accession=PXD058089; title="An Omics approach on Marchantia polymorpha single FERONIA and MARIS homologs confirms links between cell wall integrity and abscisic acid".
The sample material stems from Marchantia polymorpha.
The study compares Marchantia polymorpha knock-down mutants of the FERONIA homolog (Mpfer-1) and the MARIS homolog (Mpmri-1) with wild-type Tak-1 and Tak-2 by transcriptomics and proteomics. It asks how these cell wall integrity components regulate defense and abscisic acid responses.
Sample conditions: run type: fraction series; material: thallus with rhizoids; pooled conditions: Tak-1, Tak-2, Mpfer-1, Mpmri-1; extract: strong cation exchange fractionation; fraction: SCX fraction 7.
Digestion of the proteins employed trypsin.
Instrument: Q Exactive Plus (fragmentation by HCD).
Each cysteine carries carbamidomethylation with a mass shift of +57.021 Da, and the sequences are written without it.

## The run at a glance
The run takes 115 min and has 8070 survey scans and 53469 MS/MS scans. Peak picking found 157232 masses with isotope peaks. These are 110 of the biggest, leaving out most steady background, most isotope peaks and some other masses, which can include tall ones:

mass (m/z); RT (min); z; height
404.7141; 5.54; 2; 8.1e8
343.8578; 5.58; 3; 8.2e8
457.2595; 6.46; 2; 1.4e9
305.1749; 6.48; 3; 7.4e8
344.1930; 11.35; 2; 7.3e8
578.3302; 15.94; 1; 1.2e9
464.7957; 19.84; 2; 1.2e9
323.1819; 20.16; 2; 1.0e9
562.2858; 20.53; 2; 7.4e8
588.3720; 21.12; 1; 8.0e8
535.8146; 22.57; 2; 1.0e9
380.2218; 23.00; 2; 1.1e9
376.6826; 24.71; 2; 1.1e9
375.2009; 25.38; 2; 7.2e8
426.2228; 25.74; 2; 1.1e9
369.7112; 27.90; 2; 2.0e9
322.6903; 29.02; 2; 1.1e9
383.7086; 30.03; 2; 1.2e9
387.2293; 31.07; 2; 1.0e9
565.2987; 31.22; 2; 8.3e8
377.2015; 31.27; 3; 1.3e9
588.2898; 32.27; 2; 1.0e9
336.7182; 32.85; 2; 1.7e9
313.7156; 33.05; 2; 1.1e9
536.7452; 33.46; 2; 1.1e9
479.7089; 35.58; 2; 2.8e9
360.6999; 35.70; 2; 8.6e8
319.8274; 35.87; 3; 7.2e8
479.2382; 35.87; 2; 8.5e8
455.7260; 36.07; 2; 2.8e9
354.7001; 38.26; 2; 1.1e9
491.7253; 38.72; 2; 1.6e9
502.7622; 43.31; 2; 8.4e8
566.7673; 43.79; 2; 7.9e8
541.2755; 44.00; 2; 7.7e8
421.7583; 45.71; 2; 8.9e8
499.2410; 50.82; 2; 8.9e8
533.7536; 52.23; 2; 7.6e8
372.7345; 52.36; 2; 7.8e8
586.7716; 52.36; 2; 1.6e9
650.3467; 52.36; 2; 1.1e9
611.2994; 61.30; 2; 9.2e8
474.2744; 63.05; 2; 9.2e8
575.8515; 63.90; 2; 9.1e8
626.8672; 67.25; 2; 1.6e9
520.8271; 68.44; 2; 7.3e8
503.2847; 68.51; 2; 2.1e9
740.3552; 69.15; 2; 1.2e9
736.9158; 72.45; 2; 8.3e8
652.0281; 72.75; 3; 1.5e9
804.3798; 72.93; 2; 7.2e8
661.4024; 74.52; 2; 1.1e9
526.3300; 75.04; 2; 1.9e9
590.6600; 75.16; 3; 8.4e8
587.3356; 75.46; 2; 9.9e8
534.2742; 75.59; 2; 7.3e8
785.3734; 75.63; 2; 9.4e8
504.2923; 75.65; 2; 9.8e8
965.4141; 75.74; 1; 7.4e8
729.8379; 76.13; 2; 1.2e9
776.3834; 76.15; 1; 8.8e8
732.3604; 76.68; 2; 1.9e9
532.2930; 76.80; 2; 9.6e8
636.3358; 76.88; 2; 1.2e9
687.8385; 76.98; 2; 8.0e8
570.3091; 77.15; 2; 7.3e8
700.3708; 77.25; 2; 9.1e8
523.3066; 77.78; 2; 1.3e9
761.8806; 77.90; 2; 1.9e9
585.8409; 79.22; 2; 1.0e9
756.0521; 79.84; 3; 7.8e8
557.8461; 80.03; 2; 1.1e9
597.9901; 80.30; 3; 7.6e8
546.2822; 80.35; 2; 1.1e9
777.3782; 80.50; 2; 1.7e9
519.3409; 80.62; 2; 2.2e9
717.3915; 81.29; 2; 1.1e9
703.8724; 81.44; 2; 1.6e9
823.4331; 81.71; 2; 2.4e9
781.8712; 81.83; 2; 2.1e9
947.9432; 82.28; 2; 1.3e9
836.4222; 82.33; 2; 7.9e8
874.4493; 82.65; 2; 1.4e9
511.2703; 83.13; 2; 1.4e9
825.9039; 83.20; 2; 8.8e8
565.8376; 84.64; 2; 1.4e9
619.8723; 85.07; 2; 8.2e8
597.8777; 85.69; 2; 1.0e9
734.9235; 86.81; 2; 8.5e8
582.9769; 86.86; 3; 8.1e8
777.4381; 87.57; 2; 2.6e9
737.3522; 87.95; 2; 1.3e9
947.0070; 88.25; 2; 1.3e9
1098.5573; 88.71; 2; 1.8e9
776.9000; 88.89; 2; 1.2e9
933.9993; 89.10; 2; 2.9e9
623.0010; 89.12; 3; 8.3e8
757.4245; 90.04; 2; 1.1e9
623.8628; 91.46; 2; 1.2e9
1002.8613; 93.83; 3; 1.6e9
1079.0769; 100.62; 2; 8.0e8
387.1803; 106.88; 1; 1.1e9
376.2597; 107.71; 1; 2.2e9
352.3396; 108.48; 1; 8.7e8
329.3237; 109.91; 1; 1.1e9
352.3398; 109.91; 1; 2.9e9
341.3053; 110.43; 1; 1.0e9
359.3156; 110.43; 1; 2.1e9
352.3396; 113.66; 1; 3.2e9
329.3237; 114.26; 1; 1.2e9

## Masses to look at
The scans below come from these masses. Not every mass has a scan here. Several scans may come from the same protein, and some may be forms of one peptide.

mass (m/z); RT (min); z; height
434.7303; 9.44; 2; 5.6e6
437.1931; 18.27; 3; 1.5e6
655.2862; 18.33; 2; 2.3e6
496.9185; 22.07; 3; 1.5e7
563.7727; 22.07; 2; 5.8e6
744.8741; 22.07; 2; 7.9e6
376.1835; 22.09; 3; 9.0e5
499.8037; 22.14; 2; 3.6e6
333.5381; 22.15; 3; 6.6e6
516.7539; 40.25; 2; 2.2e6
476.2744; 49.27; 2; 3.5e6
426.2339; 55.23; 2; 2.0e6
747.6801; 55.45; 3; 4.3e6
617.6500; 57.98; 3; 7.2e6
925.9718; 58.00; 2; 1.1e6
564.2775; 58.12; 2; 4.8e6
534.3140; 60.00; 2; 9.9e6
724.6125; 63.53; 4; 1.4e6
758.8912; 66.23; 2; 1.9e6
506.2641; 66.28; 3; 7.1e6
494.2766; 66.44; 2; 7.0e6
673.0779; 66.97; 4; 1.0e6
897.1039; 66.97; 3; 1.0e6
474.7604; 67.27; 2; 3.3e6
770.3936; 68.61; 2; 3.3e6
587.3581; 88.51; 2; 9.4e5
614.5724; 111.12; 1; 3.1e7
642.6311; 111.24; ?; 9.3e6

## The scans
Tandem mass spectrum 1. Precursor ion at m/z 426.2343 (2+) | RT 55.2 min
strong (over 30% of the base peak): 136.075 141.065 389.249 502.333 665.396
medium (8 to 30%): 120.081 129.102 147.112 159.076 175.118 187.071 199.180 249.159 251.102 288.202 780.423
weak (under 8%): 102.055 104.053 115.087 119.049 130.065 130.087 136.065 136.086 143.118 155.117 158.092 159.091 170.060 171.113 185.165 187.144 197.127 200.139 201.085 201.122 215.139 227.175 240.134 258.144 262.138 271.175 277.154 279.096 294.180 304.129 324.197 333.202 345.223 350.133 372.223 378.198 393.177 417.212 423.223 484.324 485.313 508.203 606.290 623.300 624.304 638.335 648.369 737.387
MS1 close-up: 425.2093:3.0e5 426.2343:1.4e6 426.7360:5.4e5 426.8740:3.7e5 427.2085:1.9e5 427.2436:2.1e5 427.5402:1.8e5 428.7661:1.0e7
Candidates, best first: {"ADYLTLR": 0.99}
Source protein: MLO-like protein (MLO, A0AAF6BDU1)
Labelled peaks: 136.075 -> immonium Y, 389.249 -> y_3, 665.396 -> y_5, 502.333 -> y_4, 175.118 -> y_1, 159.076 -> a_2, 187.071 -> b_2, 780.423 -> y_6, 249.159 -> internal-YL-CO, 288.202 -> y_2, 251.102 -> internal-DY-CO, 350.133 -> b_3, 277.154 -> internal-YL, 187.144 -> internal-LT-CO, 484.324 -> y_4-H2O, 215.139 -> internal-LT, 372.223 -> y_3-NH3, 158.092 -> y_1-NH3, 271.175 -> y_2-NH3, 324.197 -> y_5-H2O²⁺, 648.369 -> y_5-NH3, 279.096 -> internal-DY, 333.202 -> y_5²⁺, 197.127 -> internal-LT-H2O

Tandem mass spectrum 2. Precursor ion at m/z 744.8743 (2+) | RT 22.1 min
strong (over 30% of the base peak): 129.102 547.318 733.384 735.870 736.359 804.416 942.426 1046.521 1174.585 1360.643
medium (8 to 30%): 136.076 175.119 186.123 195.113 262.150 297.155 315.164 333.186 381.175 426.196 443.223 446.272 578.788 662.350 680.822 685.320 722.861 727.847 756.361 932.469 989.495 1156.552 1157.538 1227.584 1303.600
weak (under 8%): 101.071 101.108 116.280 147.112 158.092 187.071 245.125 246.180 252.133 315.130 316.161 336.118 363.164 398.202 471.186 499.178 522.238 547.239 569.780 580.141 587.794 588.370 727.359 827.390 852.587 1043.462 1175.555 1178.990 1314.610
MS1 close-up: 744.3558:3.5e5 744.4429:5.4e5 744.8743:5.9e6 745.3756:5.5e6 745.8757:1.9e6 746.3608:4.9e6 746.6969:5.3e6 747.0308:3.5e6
Candidates, best first: {"KGEQGGQAADTLASR": 0.99}
Source protein: Uncharacterized protein (MARPO_0012s0024, A0A2R6XJ02)
Labelled peaks: 736.359 -> precursor-NH3²⁺, 547.318 -> y_5, 1046.521 -> y_11, 735.870 -> precursor-H2O²⁺, 1360.643 -> y_14, 942.426 -> b_10, 804.416 -> y_8, 733.384 -> y_7, 1174.585 -> y_12, 175.119 -> y_1, 989.495 -> y_10, 315.164 -> b_3, 662.350 -> y_6, 333.186 -> y_3, 426.196 -> b_4-NH3, 680.822 -> y_14²⁺, 1157.538 -> y_12-NH3, 262.150 -> y_2, 297.155 -> b_3-H2O, 685.320 -> b_7, 756.361 -> b_8, 578.788 -> b_12²⁺, 1227.584 -> b_13, 932.469 -> y_9, 1156.552 -> b_12, 1303.600 -> y_13, 443.223 -> b_4, 186.123 -> b_2, 446.272 -> y_4, 1043.462 -> b_11, 101.108 -> a_1, 315.130 -> internal-GEQ, 316.161 -> y_3-NH3, 1314.610 -> b_14, 187.071 -> internal-GE, 245.125 -> y_2-NH3, 827.390 -> b_9, 587.794 -> y_12²⁺, 569.780 -> b_12-H2O²⁺, 101.071 -> immonium Q, 522.238 -> b_11²⁺, 158.092 -> y_1-NH3

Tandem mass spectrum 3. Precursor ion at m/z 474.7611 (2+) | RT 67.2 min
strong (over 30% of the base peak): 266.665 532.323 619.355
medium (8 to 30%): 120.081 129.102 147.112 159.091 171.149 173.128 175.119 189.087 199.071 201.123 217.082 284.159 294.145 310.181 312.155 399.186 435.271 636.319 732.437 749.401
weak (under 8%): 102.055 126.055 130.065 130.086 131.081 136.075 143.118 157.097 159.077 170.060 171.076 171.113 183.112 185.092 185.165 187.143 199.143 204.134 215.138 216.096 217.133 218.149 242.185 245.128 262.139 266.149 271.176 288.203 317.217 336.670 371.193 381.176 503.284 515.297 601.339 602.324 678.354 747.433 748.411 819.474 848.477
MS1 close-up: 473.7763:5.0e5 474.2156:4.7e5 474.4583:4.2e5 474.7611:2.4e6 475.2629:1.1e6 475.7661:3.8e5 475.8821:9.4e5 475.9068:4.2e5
Candidates, best first: {"ESISPFLR": 0.99}
Source protein: Uncharacterized protein (Mp_6g02820, A0AAF6BMW8)
Labelled peaks: 532.323 -> y_4, 619.355 -> y_5, 266.665 -> y_4²⁺, 120.081 -> immonium F, 173.128 -> internal-SI-CO, 175.119 -> y_1, 201.123 -> internal-SI, 732.437 -> y_6, 199.071 -> b_2-H2O, 435.271 -> y_3, 399.186 -> b_4-H2O, 312.155 -> b_3-H2O, 217.082 -> b_2, 189.087 -> a_2, 310.181 -> y_5²⁺, 288.203 -> y_2, 102.055 -> a_1, 819.474 -> y_7, 157.097 -> internal-SP-CO, 515.297 -> y_4-NH3, 245.128 -> internal-PF, 271.176 -> y_2-NH3, 601.339 -> y_5-H2O, 602.324 -> y_5-NH3, 217.133 -> internal-PF-CO, 183.112 -> internal-SI-H2O, 185.092 -> internal-SP

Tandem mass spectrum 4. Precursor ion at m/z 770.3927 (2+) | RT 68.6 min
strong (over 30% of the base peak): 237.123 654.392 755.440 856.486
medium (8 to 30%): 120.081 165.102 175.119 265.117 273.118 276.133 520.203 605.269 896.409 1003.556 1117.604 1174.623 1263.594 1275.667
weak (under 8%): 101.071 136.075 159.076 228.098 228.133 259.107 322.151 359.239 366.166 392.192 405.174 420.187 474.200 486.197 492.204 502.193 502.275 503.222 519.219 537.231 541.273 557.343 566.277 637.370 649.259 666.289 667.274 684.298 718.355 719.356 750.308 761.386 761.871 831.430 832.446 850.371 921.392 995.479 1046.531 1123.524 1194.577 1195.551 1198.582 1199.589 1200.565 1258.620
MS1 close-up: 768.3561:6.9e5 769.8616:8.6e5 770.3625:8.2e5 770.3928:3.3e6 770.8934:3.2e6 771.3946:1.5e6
Candidates, best first: {"TYTGNFTTPPTALR": 0.99}
Source protein: Uncharacterized protein (MARPO_0012s0024, A0A2R6XJ02)
Labelled peaks: 654.392 -> y_6, 856.486 -> y_8, 237.123 -> a_2, 755.440 -> y_7, 120.081 -> immonium F, 1003.556 -> y_9, 265.117 -> b_2, 1174.623 -> y_11, 1275.667 -> y_12, 175.119 -> y_1, 520.203 -> b_5-NH3, 273.118 -> internal-TGN, 1117.604 -> y_10, 136.075 -> immonium Y, 666.289 -> b_6-H2O, 557.343 -> y_5, 420.187 -> internal-TGNF, 366.166 -> b_3, 761.386 -> precursor-H2O²⁺, 637.370 -> y_6-NH3, 684.298 -> b_6, 667.274 -> b_6-NH3, 159.076 -> internal-TG, 519.219 -> b_5-H2O, 359.239 -> y_3, 537.231 -> b_5, 405.174 -> b_4-H2O

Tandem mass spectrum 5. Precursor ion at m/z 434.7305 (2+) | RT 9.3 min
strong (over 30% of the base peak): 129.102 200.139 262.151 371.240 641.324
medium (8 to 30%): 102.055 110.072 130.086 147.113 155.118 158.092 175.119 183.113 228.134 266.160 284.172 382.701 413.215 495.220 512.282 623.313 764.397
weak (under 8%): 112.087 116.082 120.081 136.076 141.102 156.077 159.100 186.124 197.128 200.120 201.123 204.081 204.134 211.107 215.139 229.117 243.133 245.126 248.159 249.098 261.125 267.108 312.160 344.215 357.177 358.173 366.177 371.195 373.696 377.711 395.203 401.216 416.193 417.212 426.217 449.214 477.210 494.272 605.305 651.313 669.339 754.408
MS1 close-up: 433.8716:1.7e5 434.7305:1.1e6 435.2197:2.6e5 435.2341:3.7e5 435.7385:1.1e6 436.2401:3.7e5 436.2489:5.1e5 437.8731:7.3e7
Candidates, best first: {"NLEVEHK": 0.99}
Source protein: Uncharacterized protein (MARPO_0012s0024, A0A2R6XJ02)
Labelled peaks: 200.139 -> a_2, 641.324 -> y_5, 129.102 -> y_1-H2O, 284.172 -> y_2, 110.072 -> immonium H, 623.313 -> y_5-H2O, 512.282 -> y_4, 228.134 -> b_2, 147.113 -> y_1, 266.160 -> y_2-H2O, 130.086 -> y_1-NH3, 102.055 -> immonium E, 495.220 -> internal-EVEH, 413.215 -> y_3, 211.107 -> b_2-NH3, 377.711 -> y_6²⁺, 201.123 -> internal-EV-CO, 267.108 -> internal-EH, 395.203 -> y_3-H2O, 312.160 -> y_5-H2O²⁺, 357.177 -> b_3, 215.139 -> internal-LE-CO, 754.408 -> y_6, 366.177 -> internal-VEH, 229.117 -> internal-EV, 426.217 -> precursor-NH3²⁺, 243.133 -> internal-LE, 249.098 -> internal-EH-H2O, 494.272 -> y_4-H2O

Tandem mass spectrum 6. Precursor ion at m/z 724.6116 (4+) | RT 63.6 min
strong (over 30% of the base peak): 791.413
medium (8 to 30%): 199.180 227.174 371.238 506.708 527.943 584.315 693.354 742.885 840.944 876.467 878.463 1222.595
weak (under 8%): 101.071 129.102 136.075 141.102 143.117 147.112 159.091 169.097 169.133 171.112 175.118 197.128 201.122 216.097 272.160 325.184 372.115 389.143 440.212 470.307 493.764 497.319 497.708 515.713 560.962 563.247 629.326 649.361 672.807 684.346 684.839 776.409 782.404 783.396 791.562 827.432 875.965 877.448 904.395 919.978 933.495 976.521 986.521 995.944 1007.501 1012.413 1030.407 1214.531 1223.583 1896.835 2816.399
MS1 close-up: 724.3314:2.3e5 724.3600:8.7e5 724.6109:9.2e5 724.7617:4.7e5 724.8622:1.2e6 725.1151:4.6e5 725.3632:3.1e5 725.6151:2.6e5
Candidates, best first: {"WSDPGNGTQSLAVPVQDSDVESKPRPK selected as M+1": 0.90}
Source protein: Uncharacterized protein (Mp_6g02820, A0AAF6BMW8)
Labelled peaks: 791.413 -> y_14²⁺, 527.943 -> y_14³⁺, 876.467 -> y_16²⁺, 693.354 -> y_12²⁺, 840.944 -> y_15²⁺, 742.885 -> y_13²⁺, 159.091 -> immonium W, 101.071 -> immonium Q, 1214.531 -> b_12, 169.133 -> internal-VP-CO, 216.097 -> internal-QS, 497.319 -> y_4, 197.128 -> internal-VP, 147.112 -> y_1, 201.122 -> internal-SL, 129.102 -> y_1-H2O, 976.521 -> y_18²⁺, 171.112 -> internal-AV, 143.117 -> internal-AV-CO, 629.326 -> y_11²⁺, 1030.407 -> b_10, 782.404 -> y_14-H2O²⁺, 1012.413 -> b_10-H2O, 389.143 -> b_3, 684.346 -> y_12-H2O²⁺, 440.212 -> internal-PVQD, 560.962 -> y_15³⁺, 272.160 -> internal-SLA, 684.839 -> y_12-NH3²⁺, 325.184 -> internal-PVQ

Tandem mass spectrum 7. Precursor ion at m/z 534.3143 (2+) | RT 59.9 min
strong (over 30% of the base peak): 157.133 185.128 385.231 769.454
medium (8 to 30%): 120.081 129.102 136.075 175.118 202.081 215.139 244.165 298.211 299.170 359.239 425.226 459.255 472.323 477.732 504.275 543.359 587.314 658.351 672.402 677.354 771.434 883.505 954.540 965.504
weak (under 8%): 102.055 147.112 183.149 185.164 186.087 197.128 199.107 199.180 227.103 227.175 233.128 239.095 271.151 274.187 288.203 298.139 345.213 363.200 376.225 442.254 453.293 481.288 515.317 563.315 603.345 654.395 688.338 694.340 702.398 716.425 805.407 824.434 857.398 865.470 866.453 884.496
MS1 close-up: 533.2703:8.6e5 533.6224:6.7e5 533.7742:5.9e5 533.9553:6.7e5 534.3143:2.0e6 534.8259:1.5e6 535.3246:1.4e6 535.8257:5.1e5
Candidates, best first: {"LANPEAIAIR": 0.99}
Source protein: Uncharacterized protein (MARPO_0012s0024, A0A2R6XJ02)
Labelled peaks: 769.454 -> y_7, 185.128 -> b_2, 385.231 -> y_7²⁺, 157.133 -> a_2, 543.359 -> y_5, 883.505 -> y_8, 175.118 -> y_1, 299.170 -> b_3, 359.239 -> y_3, 672.402 -> y_6, 298.211 -> internal-IAI, 472.323 -> y_4, 954.540 -> y_9, 442.254 -> y_8²⁺, 654.395 -> y_6-H2O, 227.103 -> internal-PE, 102.055 -> immonium E, 186.087 -> internal-AN, 298.139 -> internal-PEA, 376.225 -> y_7-H2O²⁺, 199.107 -> internal-PE-CO, 288.203 -> y_2

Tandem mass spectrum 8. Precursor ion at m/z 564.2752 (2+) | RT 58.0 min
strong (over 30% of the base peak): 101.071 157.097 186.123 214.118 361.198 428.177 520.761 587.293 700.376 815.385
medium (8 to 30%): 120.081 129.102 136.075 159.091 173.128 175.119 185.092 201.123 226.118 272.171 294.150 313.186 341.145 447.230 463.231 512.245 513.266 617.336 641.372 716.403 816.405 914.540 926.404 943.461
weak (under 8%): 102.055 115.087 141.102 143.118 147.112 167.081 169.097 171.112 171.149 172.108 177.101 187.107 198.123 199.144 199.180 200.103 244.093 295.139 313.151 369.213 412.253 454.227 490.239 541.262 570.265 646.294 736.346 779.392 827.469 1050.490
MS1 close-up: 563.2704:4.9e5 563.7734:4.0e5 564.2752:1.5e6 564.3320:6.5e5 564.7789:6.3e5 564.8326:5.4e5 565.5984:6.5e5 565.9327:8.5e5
Candidates, best first: {"SPQDIPEWR": 0.99}
Source protein: Uncharacterized protein (MARPO_0012s0024, A0A2R6XJ02)
Labelled peaks: 587.293 -> y_4, 157.097 -> a_2, 101.071 -> immonium Q, 361.198 -> y_2, 700.376 -> y_5, 428.177 -> b_4, 520.761 -> y_8²⁺, 943.461 -> y_7, 175.119 -> y_1, 185.092 -> b_2, 226.118 -> internal-PQ, 341.145 -> internal-PQD, 294.150 -> y_4²⁺, 513.266 -> a_5, 512.245 -> y_8-NH3²⁺, 463.231 -> y_7-H2O²⁺, 159.091 -> immonium W, 244.093 -> internal-QD, 454.227 -> internal-PQDI, 102.055 -> immonium E, 541.262 -> b_5, 570.265 -> y_4-NH3, 167.081 -> b_2-H2O, 295.139 -> b_3-H2O, 313.151 -> b_3, 490.239 -> y_3, 198.123 -> internal-PQ-CO
Probably co-isolated: NVVVVGLGASGR (2+, m/z 564.33): 214.118 -> b_2, 313.186 -> b_3, 412.253 -> b_4, 447.230 -> y_5, 617.336 -> y_7, 716.403 -> y_8, 914.540 -> y_10

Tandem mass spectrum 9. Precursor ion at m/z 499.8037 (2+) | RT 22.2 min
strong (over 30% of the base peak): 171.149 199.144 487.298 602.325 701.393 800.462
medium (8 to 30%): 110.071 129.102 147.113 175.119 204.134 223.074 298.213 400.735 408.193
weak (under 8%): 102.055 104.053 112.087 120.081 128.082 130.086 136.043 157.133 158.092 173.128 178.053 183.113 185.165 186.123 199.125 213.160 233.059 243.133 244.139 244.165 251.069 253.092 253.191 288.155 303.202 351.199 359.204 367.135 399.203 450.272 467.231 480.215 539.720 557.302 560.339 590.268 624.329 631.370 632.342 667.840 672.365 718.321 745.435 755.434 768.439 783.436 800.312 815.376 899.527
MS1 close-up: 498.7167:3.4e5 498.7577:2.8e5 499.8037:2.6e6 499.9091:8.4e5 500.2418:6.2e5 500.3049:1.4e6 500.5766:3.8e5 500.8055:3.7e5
Candidates, best first: {"VVVVDSRPK": 0.99}
Source protein: Translation initiation factor eIF2B subunit delta (AXG93_4486s1080, A0A176W8Z4)
Labelled peaks: 171.149 -> a_2, 199.144 -> b_2, 800.462 -> y_7, 701.393 -> y_6, 487.298 -> y_4, 602.325 -> y_5, 129.102 -> y_1-H2O, 400.735 -> y_7²⁺, 298.213 -> b_3, 147.113 -> y_1, 899.527 -> y_8, 450.272 -> y_8²⁺, 130.086 -> y_1-NH3, 351.199 -> y_6²⁺, 244.165 -> y_2, 112.087 -> immonium R-NH3, 755.434 -> b_7, 244.139 -> internal-SR, 783.436 -> y_7-NH3

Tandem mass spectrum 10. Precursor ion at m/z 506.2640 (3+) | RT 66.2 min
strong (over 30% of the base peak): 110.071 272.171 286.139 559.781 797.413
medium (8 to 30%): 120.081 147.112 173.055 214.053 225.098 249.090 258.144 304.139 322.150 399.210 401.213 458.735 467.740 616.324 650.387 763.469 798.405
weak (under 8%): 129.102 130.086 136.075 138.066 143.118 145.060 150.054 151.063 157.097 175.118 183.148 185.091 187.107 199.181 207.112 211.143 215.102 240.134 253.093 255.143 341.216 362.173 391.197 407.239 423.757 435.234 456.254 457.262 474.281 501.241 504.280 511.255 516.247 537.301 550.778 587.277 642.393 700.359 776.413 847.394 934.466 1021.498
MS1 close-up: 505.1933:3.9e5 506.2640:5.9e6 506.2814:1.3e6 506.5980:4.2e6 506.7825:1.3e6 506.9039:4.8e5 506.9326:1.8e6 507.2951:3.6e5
Candidates, best first: {"DGLLPSHPLADEPR": 0.99}
Source protein: Uncharacterized protein (MARPO_0012s0024, A0A2R6XJ02)
Labelled peaks: 797.413 -> y_7, 110.071 -> immonium H, 559.781 -> y_10²⁺, 286.139 -> b_3, 272.171 -> y_2, 616.324 -> y_11²⁺, 467.740 -> y_8²⁺, 258.144 -> a_3, 304.139 -> internal-PSH-H2O, 322.150 -> internal-PSH, 401.213 -> y_3, 173.055 -> b_2, 458.735 -> y_8-H2O²⁺, 399.210 -> y_7²⁺, 225.098 -> internal-SH, 587.277 -> y_5, 175.118 -> y_1, 157.097 -> internal-PS-CO, 700.359 -> y_6, 435.234 -> internal-LPSH, 511.255 -> y_9²⁺, 1021.498 -> y_9, 145.060 -> a_2, 185.091 -> internal-PS, 183.148 -> internal-LP-CO, 934.466 -> y_8, 550.778 -> y_10-H2O²⁺, 211.143 -> internal-LP, 255.143 -> y_2-NH3

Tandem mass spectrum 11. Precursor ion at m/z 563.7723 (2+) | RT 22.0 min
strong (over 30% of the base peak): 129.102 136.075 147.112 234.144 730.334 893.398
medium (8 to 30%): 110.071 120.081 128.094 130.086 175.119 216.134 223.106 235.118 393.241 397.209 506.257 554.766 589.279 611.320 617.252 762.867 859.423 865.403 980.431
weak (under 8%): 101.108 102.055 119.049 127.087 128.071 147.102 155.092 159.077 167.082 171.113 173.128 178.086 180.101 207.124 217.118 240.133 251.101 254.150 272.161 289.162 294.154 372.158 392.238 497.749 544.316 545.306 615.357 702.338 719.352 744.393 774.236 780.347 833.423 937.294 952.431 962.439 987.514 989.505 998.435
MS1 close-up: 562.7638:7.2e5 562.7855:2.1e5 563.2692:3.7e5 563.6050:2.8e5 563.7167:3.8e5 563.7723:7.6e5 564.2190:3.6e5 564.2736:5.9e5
Candidates, best first: {"DRESELYSK": 0.85}
Source protein: Uncharacterized protein (MARPO_0012s0024, A0A2R6XJ02)
Labelled peaks: 136.075 -> immonium Y, 129.102 -> y_1-H2O, 234.144 -> y_2, 147.112 -> y_1, 893.398 -> b_7, 730.334 -> b_6, 130.086 -> y_1-NH3, 506.257 -> y_8²⁺, 617.252 -> b_5, 865.403 -> a_7, 223.106 -> internal-YS-CO, 216.134 -> y_2-H2O, 980.431 -> b_8, 554.766 -> precursor-H2O²⁺, 397.209 -> y_3, 251.101 -> internal-YS, 101.108 -> immonium K, 102.055 -> immonium E, 952.431 -> a_8, 702.338 -> a_6, 497.749 -> y_8-NH3²⁺, 217.118 -> y_2-NH3

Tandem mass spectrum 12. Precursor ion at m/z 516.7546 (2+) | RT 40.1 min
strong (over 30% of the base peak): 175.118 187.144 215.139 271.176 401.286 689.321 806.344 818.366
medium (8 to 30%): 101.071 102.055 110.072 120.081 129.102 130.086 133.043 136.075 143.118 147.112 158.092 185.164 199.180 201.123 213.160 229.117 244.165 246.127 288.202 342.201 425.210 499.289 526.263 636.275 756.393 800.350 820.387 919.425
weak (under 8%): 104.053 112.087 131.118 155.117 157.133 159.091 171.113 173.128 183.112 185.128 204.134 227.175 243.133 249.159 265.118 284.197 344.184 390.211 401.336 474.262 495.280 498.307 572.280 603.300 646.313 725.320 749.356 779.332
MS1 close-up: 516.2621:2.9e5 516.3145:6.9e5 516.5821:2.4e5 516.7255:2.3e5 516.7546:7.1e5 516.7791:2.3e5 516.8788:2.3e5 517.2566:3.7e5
Candidates, best first: {"TLEYTYSR": 0.99}
Source protein: Uncharacterized protein (MARPO_0012s0024, A0A2R6XJ02)
Labelled peaks: 187.144 -> a_2, 175.118 -> y_1, 818.366 -> y_6, 215.139 -> b_2, 689.321 -> y_5, 136.075 -> immonium Y, 526.263 -> y_4, 158.092 -> y_1-NH3, 102.055 -> immonium E, 800.350 -> y_6-H2O, 425.210 -> y_3, 344.184 -> b_3, 112.087 -> immonium R-NH3

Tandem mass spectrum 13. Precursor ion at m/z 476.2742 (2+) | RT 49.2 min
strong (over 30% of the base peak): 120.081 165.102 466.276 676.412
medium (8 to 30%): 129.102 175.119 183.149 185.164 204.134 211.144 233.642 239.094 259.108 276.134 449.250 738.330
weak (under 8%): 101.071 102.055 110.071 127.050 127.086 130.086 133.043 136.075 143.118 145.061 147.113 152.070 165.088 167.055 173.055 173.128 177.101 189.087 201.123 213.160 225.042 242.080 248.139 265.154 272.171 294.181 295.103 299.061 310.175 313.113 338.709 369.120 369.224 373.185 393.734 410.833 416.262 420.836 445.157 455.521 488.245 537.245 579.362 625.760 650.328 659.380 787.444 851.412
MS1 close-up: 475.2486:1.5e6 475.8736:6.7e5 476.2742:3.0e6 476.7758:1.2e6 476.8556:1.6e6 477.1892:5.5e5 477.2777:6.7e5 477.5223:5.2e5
Candidates, best first: {"FQPIPPPR": 0.99}
Source protein: Uncharacterized protein (MARPO_0012s0024, A0A2R6XJ02)
Labelled peaks: 676.412 -> y_6, 120.081 -> immonium F, 466.276 -> y_4, 233.642 -> y_4²⁺, 276.134 -> b_2, 183.149 -> internal-PI-CO, 259.108 -> b_2-NH3, 211.144 -> internal-PI, 449.250 -> y_4-NH3, 175.119 -> y_1, 659.380 -> y_6-NH3, 369.224 -> y_3, 101.071 -> immonium Q, 787.444 -> y_7-NH3, 579.362 -> y_5, 338.709 -> y_6²⁺, 272.171 -> y_2, 248.139 -> a_2, 373.185 -> b_3

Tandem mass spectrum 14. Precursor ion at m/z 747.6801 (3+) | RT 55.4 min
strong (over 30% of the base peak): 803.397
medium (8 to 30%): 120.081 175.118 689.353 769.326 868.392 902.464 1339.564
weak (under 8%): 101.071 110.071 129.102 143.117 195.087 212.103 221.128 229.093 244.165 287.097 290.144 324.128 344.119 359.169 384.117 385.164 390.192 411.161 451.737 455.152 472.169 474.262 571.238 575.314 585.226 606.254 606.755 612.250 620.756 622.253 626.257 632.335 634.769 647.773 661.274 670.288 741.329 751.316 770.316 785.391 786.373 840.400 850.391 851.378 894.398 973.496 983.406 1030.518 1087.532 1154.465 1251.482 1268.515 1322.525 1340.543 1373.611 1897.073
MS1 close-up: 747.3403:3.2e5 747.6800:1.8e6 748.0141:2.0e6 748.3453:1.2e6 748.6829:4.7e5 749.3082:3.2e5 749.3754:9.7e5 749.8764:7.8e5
Candidates, best first: {"GHESPNFVN(deam)GNGGAVGGGGTALDR": 0.85, "GHESPNFVNGN(deam)GGAVGGGGTALDR": 0.10}
Source protein: Uncharacterized protein (MARPO_0012s0024, A0A2R6XJ02)
Labelled peaks under the best match: 803.397 -> y_9, 902.464 -> y_10, 175.118 -> y_1, 868.392 -> b_8, 120.081 -> immonium F, 769.326 -> b_7, 1339.564 -> b_14, 689.353 -> y_7, 632.335 -> y_6, 622.253 -> b_6, 411.161 -> b_4, 1373.611 -> y_16, 195.087 -> b_2, 1087.532 -> y_13, 1322.525 -> b_14-NH3, 1030.518 -> y_12, 786.373 -> y_9-NH3, 474.262 -> y_4, 634.769 -> b_13²⁺, 626.257 -> b_13-NH3²⁺, 973.496 -> y_11, 287.097 -> internal-N(deam)GN, 451.737 -> y_10²⁺, 670.288 -> b_14²⁺, 575.314 -> y_5, 1268.515 -> b_13, 840.400 -> a_8, 785.391 -> y_9-H2O, 290.144 -> y_2, 741.329 -> a_7, 983.406 -> b_9, 385.164 -> b_7²⁺, 606.755 -> b_12²⁺ iso1, 212.103 -> internal-PN, 110.071 -> immonium H, 324.128 -> b_3, 606.254 -> b_12²⁺, 850.391 -> b_8-H2O, 344.119 -> internal-N(deam)GNG, 1154.465 -> b_11, 851.378 -> b_8-NH3, 661.274 -> b_14-H2O²⁺, 1251.482 -> b_13-NH3, 229.093 -> internal-GNG, 751.316 -> b_7-H2O, 359.169 -> internal-PNF

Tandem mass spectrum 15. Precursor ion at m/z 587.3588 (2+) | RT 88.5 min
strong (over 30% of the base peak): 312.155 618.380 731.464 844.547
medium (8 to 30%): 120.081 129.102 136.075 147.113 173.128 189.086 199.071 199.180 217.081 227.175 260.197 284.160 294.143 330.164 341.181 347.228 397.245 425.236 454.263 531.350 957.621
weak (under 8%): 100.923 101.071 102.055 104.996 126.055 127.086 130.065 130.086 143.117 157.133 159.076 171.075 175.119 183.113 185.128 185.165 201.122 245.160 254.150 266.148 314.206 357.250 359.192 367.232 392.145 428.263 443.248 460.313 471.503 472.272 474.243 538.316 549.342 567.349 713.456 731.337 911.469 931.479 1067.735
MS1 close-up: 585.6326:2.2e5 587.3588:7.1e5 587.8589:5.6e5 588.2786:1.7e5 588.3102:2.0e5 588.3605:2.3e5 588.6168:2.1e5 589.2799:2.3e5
Candidates, best first: {"ESILLSALSLK": 0.99}
Source protein: Uncharacterized protein (MARPO_0012s0024, A0A2R6XJ02)
Labelled peaks: 731.464 -> y_7, 618.380 -> y_6, 844.547 -> y_8, 312.155 -> b_3-H2O, 330.164 -> b_3, 199.071 -> b_2-H2O, 217.081 -> b_2, 425.236 -> b_4-H2O, 347.228 -> y_3, 531.350 -> y_5, 199.180 -> internal-IL-CO, 147.113 -> y_1, 227.175 -> internal-IL, 189.086 -> a_2, 173.128 -> internal-SI-CO, 129.102 -> y_1-H2O, 260.197 -> y_2, 443.248 -> b_4, 102.055 -> a_1, 201.122 -> internal-SI, 159.076 -> internal-SA, 314.206 -> internal-SIL, 713.456 -> y_7-H2O, 460.313 -> y_4, 157.133 -> internal-AL-CO, 359.192 -> internal-SALS, 130.086 -> y_1-NH3, 185.128 -> internal-AL, 183.113 -> internal-SI-H2O, 538.316 -> b_5-H2O

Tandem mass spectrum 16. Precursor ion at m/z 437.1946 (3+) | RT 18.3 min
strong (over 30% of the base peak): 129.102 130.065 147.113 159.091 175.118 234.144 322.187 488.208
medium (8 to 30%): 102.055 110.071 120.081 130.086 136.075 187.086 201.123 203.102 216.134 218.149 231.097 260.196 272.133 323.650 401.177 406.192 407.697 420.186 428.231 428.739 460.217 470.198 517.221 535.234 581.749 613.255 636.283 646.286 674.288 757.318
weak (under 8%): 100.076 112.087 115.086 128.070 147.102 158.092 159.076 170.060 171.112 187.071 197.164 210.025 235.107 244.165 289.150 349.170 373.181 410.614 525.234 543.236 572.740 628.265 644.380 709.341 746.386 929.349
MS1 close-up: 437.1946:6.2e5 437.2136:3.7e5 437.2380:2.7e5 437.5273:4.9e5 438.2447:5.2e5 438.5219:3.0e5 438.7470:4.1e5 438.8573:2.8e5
Candidates, best first: {"RDESWTEGDSK": 0.99}
Source protein: Uncharacterized protein (MARPO_0012s0024, A0A2R6XJ02)
Labelled peaks: 129.102 -> y_1-H2O, 147.113 -> y_1, 159.091 -> immonium W, 234.144 -> y_2, 488.208 -> b_4, 130.086 -> y_1-NH3, 401.177 -> b_3, 406.192 -> y_4, 636.283 -> y_6, 535.234 -> y_5, 102.055 -> immonium E, 517.221 -> y_5-H2O, 674.288 -> b_5, 460.217 -> a_4, 470.198 -> b_4-H2O, 216.134 -> y_2-H2O, 272.133 -> b_2, 757.318 -> b_6-H2O, 112.087 -> immonium R-NH3, 349.170 -> y_3, 373.181 -> a_3

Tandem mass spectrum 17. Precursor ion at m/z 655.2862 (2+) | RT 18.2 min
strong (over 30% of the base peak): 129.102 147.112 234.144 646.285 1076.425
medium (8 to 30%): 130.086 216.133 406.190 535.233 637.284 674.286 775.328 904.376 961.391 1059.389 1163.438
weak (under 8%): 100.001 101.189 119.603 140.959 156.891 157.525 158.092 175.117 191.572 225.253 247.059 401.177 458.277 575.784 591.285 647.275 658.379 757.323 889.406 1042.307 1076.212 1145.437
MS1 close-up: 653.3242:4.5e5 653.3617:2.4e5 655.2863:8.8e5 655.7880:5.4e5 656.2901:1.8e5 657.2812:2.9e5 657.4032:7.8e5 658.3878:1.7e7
Same neutral mass as scan 16, in a different charge state and at about the same time. Recurring here: scan 16's b_3, b_5, y_1, y_2, y_4 and y_5.
Candidates, best first: {"RDESWTEGDSK": 0.99}
Source protein: Uncharacterized protein (MARPO_0012s0024, A0A2R6XJ02)
Labelled peaks: 1076.425 -> b_9, 234.144 -> y_2, 129.102 -> y_1-H2O, 147.112 -> y_1, 646.285 -> precursor-H2O²⁺, 904.376 -> b_7, 406.190 -> y_4, 1163.438 -> b_10, 130.086 -> y_1-NH3, 216.133 -> y_2-H2O, 674.286 -> b_5, 775.328 -> b_6, 961.391 -> b_8, 1059.389 -> b_9-NH3, 535.233 -> y_5, 1145.437 -> b_10-H2O, 757.323 -> b_6-H2O, 401.177 -> b_3

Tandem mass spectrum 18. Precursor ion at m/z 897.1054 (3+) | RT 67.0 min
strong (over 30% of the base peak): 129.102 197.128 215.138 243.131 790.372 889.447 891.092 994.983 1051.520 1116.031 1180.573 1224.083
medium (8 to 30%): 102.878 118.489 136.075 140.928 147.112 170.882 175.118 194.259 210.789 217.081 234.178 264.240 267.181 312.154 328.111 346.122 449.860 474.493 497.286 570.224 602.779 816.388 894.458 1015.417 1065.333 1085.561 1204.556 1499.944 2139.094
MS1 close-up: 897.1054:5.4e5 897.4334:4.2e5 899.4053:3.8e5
Candidates, best first: {"EISEELSNGDKLGIADEVNSGNDRK": 0.90}
Source protein: Uncharacterized protein (MARPO_0012s0024, A0A2R6XJ02)
Labelled peaks: 215.138 -> a_2, 1224.083 -> y_23²⁺, 994.983 -> y_19²⁺, 790.372 -> y_7, 891.092 -> precursor-H2O³⁺, 1051.520 -> y_20²⁺, 1180.573 -> y_22²⁺, 889.447 -> y_8, 129.102 -> y_1-H2O, 243.131 -> b_2, 1116.031 -> y_21²⁺, 1204.556 -> y_11, 816.388 -> y_23³⁺, 312.154 -> b_3-H2O, 346.122 -> internal-SEE, 217.081 -> internal-SE, 602.779 -> y_11²⁺, 894.458 -> y_17²⁺, 147.112 -> y_1, 328.111 -> internal-SEE-H2O

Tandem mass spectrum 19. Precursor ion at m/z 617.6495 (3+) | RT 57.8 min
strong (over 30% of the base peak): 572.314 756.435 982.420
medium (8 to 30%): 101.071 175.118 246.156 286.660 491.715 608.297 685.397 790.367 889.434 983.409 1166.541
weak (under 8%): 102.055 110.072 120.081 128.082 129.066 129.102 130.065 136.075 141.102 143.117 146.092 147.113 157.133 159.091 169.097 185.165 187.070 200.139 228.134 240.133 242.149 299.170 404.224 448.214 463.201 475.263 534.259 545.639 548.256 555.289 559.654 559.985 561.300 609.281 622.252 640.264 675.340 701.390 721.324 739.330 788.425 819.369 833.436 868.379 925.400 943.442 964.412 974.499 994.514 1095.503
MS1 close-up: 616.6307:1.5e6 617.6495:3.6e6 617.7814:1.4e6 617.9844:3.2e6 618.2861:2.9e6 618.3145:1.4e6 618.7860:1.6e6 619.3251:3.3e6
Candidates, best first: {"GAHTADSVEGGIAIPAASAR": 0.99}
Source protein: Uncharacterized protein (MARPO_0012s0024, A0A2R6XJ02)
Labelled peaks: 572.314 -> y_6, 982.420 -> b_11, 756.435 -> y_8, 286.660 -> y_6²⁺, 246.156 -> y_2, 685.397 -> y_7, 1166.541 -> b_13, 175.118 -> y_1, 491.715 -> b_11²⁺, 101.071 -> a_2, 868.379 -> b_9, 721.324 -> b_8-H2O, 1095.503 -> b_12, 739.330 -> b_8, 102.055 -> immonium E, 475.263 -> y_5, 404.224 -> y_4, 548.256 -> b_12²⁺, 555.289 -> y_6-NH3, 640.264 -> b_7, 964.412 -> b_11-H2O, 110.072 -> immonium H, 463.201 -> b_10²⁺, 129.066 -> b_2, 622.252 -> b_7-H2O, 169.097 -> internal-PA, 228.134 -> internal-GGI, 141.102 -> internal-PA-CO, 925.400 -> b_10, 242.149 -> internal-GIA, 240.133 -> internal-PAA, 187.070 -> internal-AD, 299.170 -> internal-GGIA

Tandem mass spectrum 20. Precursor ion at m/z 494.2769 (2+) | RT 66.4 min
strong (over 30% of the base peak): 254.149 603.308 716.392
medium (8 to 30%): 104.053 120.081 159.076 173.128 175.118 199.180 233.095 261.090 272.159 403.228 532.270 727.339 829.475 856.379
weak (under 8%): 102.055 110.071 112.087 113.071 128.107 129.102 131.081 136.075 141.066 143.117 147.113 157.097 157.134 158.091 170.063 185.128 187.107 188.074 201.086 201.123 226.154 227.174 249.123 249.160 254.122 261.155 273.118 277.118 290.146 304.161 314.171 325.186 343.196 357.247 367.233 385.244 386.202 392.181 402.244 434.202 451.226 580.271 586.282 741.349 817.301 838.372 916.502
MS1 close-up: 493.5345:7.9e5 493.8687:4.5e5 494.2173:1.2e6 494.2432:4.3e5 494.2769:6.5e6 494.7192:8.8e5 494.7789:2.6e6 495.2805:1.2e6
Candidates, best first: {"ASLIAEIDR": 0.99}
Source protein: Translation initiation factor eIF2B subunit delta (AXG93_4486s1080, A0A176W8Z4)
Labelled peaks: 603.308 -> y_5, 716.392 -> y_6, 254.149 -> b_3-H2O, 175.118 -> y_1, 532.270 -> y_4, 173.128 -> internal-SL-CO, 199.180 -> internal-LI-CO, 272.159 -> b_3, 829.475 -> y_7, 403.228 -> y_3, 159.076 -> b_2, 201.123 -> internal-SL, 131.081 -> a_2, 227.174 -> internal-LI, 357.247 -> a_4, 916.502 -> y_8, 273.118 -> y_2-NH3, 385.244 -> b_4, 290.146 -> y_2, 201.086 -> internal-AE, 185.128 -> internal-IA, 158.091 -> y_1-NH3, 141.066 -> b_2-H2O, 314.171 -> internal-IAE, 386.202 -> y_3-NH3, 102.055 -> immonium E, 157.134 -> internal-IA-CO, 367.233 -> b_4-H2O, 586.282 -> y_5-NH3, 112.087 -> immonium R-NH3

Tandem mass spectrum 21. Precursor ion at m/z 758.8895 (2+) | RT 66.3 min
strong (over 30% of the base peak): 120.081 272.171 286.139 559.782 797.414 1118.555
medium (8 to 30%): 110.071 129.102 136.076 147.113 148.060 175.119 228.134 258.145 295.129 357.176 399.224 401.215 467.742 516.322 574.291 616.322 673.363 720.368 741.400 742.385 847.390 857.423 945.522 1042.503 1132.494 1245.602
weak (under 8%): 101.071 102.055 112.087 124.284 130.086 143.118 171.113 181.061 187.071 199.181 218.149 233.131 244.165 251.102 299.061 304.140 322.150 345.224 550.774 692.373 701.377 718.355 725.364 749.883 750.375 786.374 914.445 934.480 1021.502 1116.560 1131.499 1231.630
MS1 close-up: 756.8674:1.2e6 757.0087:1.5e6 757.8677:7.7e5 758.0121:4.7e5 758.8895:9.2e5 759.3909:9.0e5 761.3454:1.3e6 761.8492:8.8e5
The same neutral mass as scan 10, in a different charge state and at about the same time. Shared peaks include scan 10's y_2, y_3, y_7, y_8, y_8²⁺, y_9, y_10²⁺ and y_11²⁺.
Candidates, best first: {"DGLLPSHPLADEPR": 0.99}
Source protein: Uncharacterized protein (MARPO_0012s0024, A0A2R6XJ02)
Labelled peaks: 1118.555 -> y_10, 286.139 -> b_3, 559.782 -> y_10²⁺, 797.414 -> y_7, 272.171 -> y_2, 175.119 -> y_1, 616.322 -> y_11²⁺, 258.145 -> a_3, 110.071 -> immonium H, 401.215 -> y_3, 467.742 -> y_8²⁺, 1245.602 -> b_12, 720.368 -> b_7, 399.224 -> b_4, 322.150 -> internal-PSH, 701.377 -> y_13²⁺, 304.140 -> internal-PSH-H2O, 1116.560 -> b_11, 750.375 -> precursor-NH3²⁺, 1021.502 -> y_9, 550.774 -> y_10-H2O²⁺, 934.480 -> y_8, 187.071 -> internal-AD, 692.373 -> y_13-H2O²⁺, 171.113 -> internal-GL, 143.118 -> internal-GL-CO, 749.883 -> precursor-H2O²⁺, 102.055 -> immonium E, 1231.630 -> y_11, 112.087 -> immonium R-NH3

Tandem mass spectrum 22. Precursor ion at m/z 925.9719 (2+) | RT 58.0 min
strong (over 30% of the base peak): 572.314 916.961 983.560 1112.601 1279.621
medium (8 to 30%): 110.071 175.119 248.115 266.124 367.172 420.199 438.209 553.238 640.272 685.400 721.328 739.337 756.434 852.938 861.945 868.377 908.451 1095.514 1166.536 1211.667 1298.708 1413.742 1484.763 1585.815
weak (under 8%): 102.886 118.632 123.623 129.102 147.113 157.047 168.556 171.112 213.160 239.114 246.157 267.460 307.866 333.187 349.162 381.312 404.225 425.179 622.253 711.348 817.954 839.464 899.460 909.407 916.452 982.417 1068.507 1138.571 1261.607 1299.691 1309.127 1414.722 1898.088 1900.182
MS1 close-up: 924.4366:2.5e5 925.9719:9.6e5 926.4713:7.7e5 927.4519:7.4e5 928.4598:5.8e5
The same neutral mass as scan 19, at another charge and at about the same time. The peaks in common include scan 19's b_12, b_13, y_1, y_2, y_4, y_6, y_7 and y_8.
Candidates, best first: {"GAHTADSVEGGIAIPAASAR": 0.99}
Source protein: Uncharacterized protein (MARPO_0012s0024, A0A2R6XJ02)
Labelled peaks: 572.314 -> y_6, 1112.601 -> y_12, 916.961 -> precursor-H2O²⁺, 1279.621 -> b_14, 983.560 -> y_11, 266.124 -> b_3, 1484.763 -> y_16, 1298.708 -> y_14, 1585.815 -> y_17, 861.945 -> y_18²⁺, 1413.742 -> y_15, 1166.536 -> b_13, 367.172 -> b_4, 756.434 -> y_8, 868.377 -> b_9, 110.071 -> immonium H, 420.199 -> b_5-H2O, 721.328 -> b_8-H2O, 438.209 -> b_5, 739.337 -> b_8, 1095.514 -> b_12, 685.400 -> y_7, 175.119 -> y_1, 553.238 -> b_6, 1211.667 -> y_13, 852.938 -> y_18-H2O²⁺, 248.115 -> b_3-H2O, 640.272 -> b_7, 404.225 -> y_4, 239.114 -> internal-HT, 622.253 -> b_7-H2O, 1261.607 -> b_14-H2O, 171.112 -> internal-GI, 425.179 -> internal-HTAD, 333.187 -> y_3, 349.162 -> b_4-H2O, 982.417 -> b_11, 246.157 -> y_2

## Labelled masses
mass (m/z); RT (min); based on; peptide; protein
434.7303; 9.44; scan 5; NLEVEHK; Uncharacterized protein (A0A2R6XJ02)
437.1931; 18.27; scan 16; RDESWTEGDSK; Uncharacterized protein (A0A2R6XJ02)
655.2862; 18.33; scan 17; RDESWTEGDSK; Uncharacterized protein (A0A2R6XJ02)
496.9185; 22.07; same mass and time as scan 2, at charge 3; KGEQGGQAADTLASR; Uncharacterized protein (A0A2R6XJ02)
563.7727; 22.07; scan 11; DRESELYSK; Uncharacterized protein (A0A2R6XJ02)
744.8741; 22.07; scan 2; KGEQGGQAADTLASR; Uncharacterized protein (A0A2R6XJ02)
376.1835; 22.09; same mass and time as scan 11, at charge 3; DRESELYSK; Uncharacterized protein (A0A2R6XJ02)
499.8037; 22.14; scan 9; VVVVDSRPK; Translation initiation factor eIF2B subunit delta (A0A176W8Z4)
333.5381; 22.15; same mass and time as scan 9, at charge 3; VVVVDSRPK; Translation initiation factor eIF2B subunit delta (A0A176W8Z4)
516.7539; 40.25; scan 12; TLEYTYSR; Uncharacterized protein (A0A2R6XJ02)
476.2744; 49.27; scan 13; FQPIPPPR; Uncharacterized protein (A0A2R6XJ02)
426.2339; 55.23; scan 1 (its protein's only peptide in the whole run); ADYLTLR; MLO (rests on one peptide)
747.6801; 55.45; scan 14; GHESPNFVN(deam)GNGGAVGGGGTALDR (site uncertain); Uncharacterized protein (A0A2R6XJ02)
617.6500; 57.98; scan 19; GAHTADSVEGGIAIPAASAR; Uncharacterized protein (A0A2R6XJ02)
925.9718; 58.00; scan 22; GAHTADSVEGGIAIPAASAR; Uncharacterized protein (A0A2R6XJ02)
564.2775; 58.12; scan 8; SPQDIPEWR; Uncharacterized protein (A0A2R6XJ02)
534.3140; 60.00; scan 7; LANPEAIAIR; Uncharacterized protein (A0A2R6XJ02)
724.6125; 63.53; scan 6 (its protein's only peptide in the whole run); WSDPGNGTQSLAVPVQDSDVESKPRPK selected as M+1; Uncharacterized protein (A0AAF6BMW8) (rests on one peptide)
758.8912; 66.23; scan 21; DGLLPSHPLADEPR; Uncharacterized protein (A0A2R6XJ02)
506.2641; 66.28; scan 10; DGLLPSHPLADEPR; Uncharacterized protein (A0A2R6XJ02)
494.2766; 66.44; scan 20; ASLIAEIDR; Translation initiation factor eIF2B subunit delta (A0A176W8Z4)
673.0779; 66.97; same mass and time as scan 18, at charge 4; EISEELSNGDKLGIADEVNSGNDRK; Uncharacterized protein (A0A2R6XJ02)
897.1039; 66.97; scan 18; EISEELSNGDKLGIADEVNSGNDRK; Uncharacterized protein (A0A2R6XJ02)
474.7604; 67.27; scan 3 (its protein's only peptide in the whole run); ESISPFLR; Uncharacterized protein (A0AAF6BMW8) (rests on one peptide)
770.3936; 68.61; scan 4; TYTGNFTTPPTALR; Uncharacterized protein (A0A2R6XJ02)
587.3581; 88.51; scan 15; ESILLSALSLK; Uncharacterized protein (A0A2R6XJ02)
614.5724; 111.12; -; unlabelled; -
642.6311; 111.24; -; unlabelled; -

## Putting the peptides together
- Scans 2, 4, 5, 7, 8, 10, 11, 12, 13, 14, 15, 16, 17, 18, 19, 21 and 22: 14 peptides of Uncharacterized protein (MARPO_0012s0024, A0A2R6XJ02). These scans cover residues 26-33, 59-78, 84-101, 243-256, 350-359, 591-604, 609-619, 719-736, 755-762, 811-825, 1187-1211 and 1503-1526 of its 1561 residues.
- Scans 3 and 6: 2 peptides of Uncharacterized protein (Mp_6g02820, A0AAF6BMW8). These scans cover residues 23-30 and 734-760 of its 931 residues.
- Scans 9 and 20: 2 peptides of Translation initiation factor eIF2B subunit delta (AXG93_4486s1080, A0A176W8Z4). These scans cover residues 493-501 and 553-561 of its 723 residues.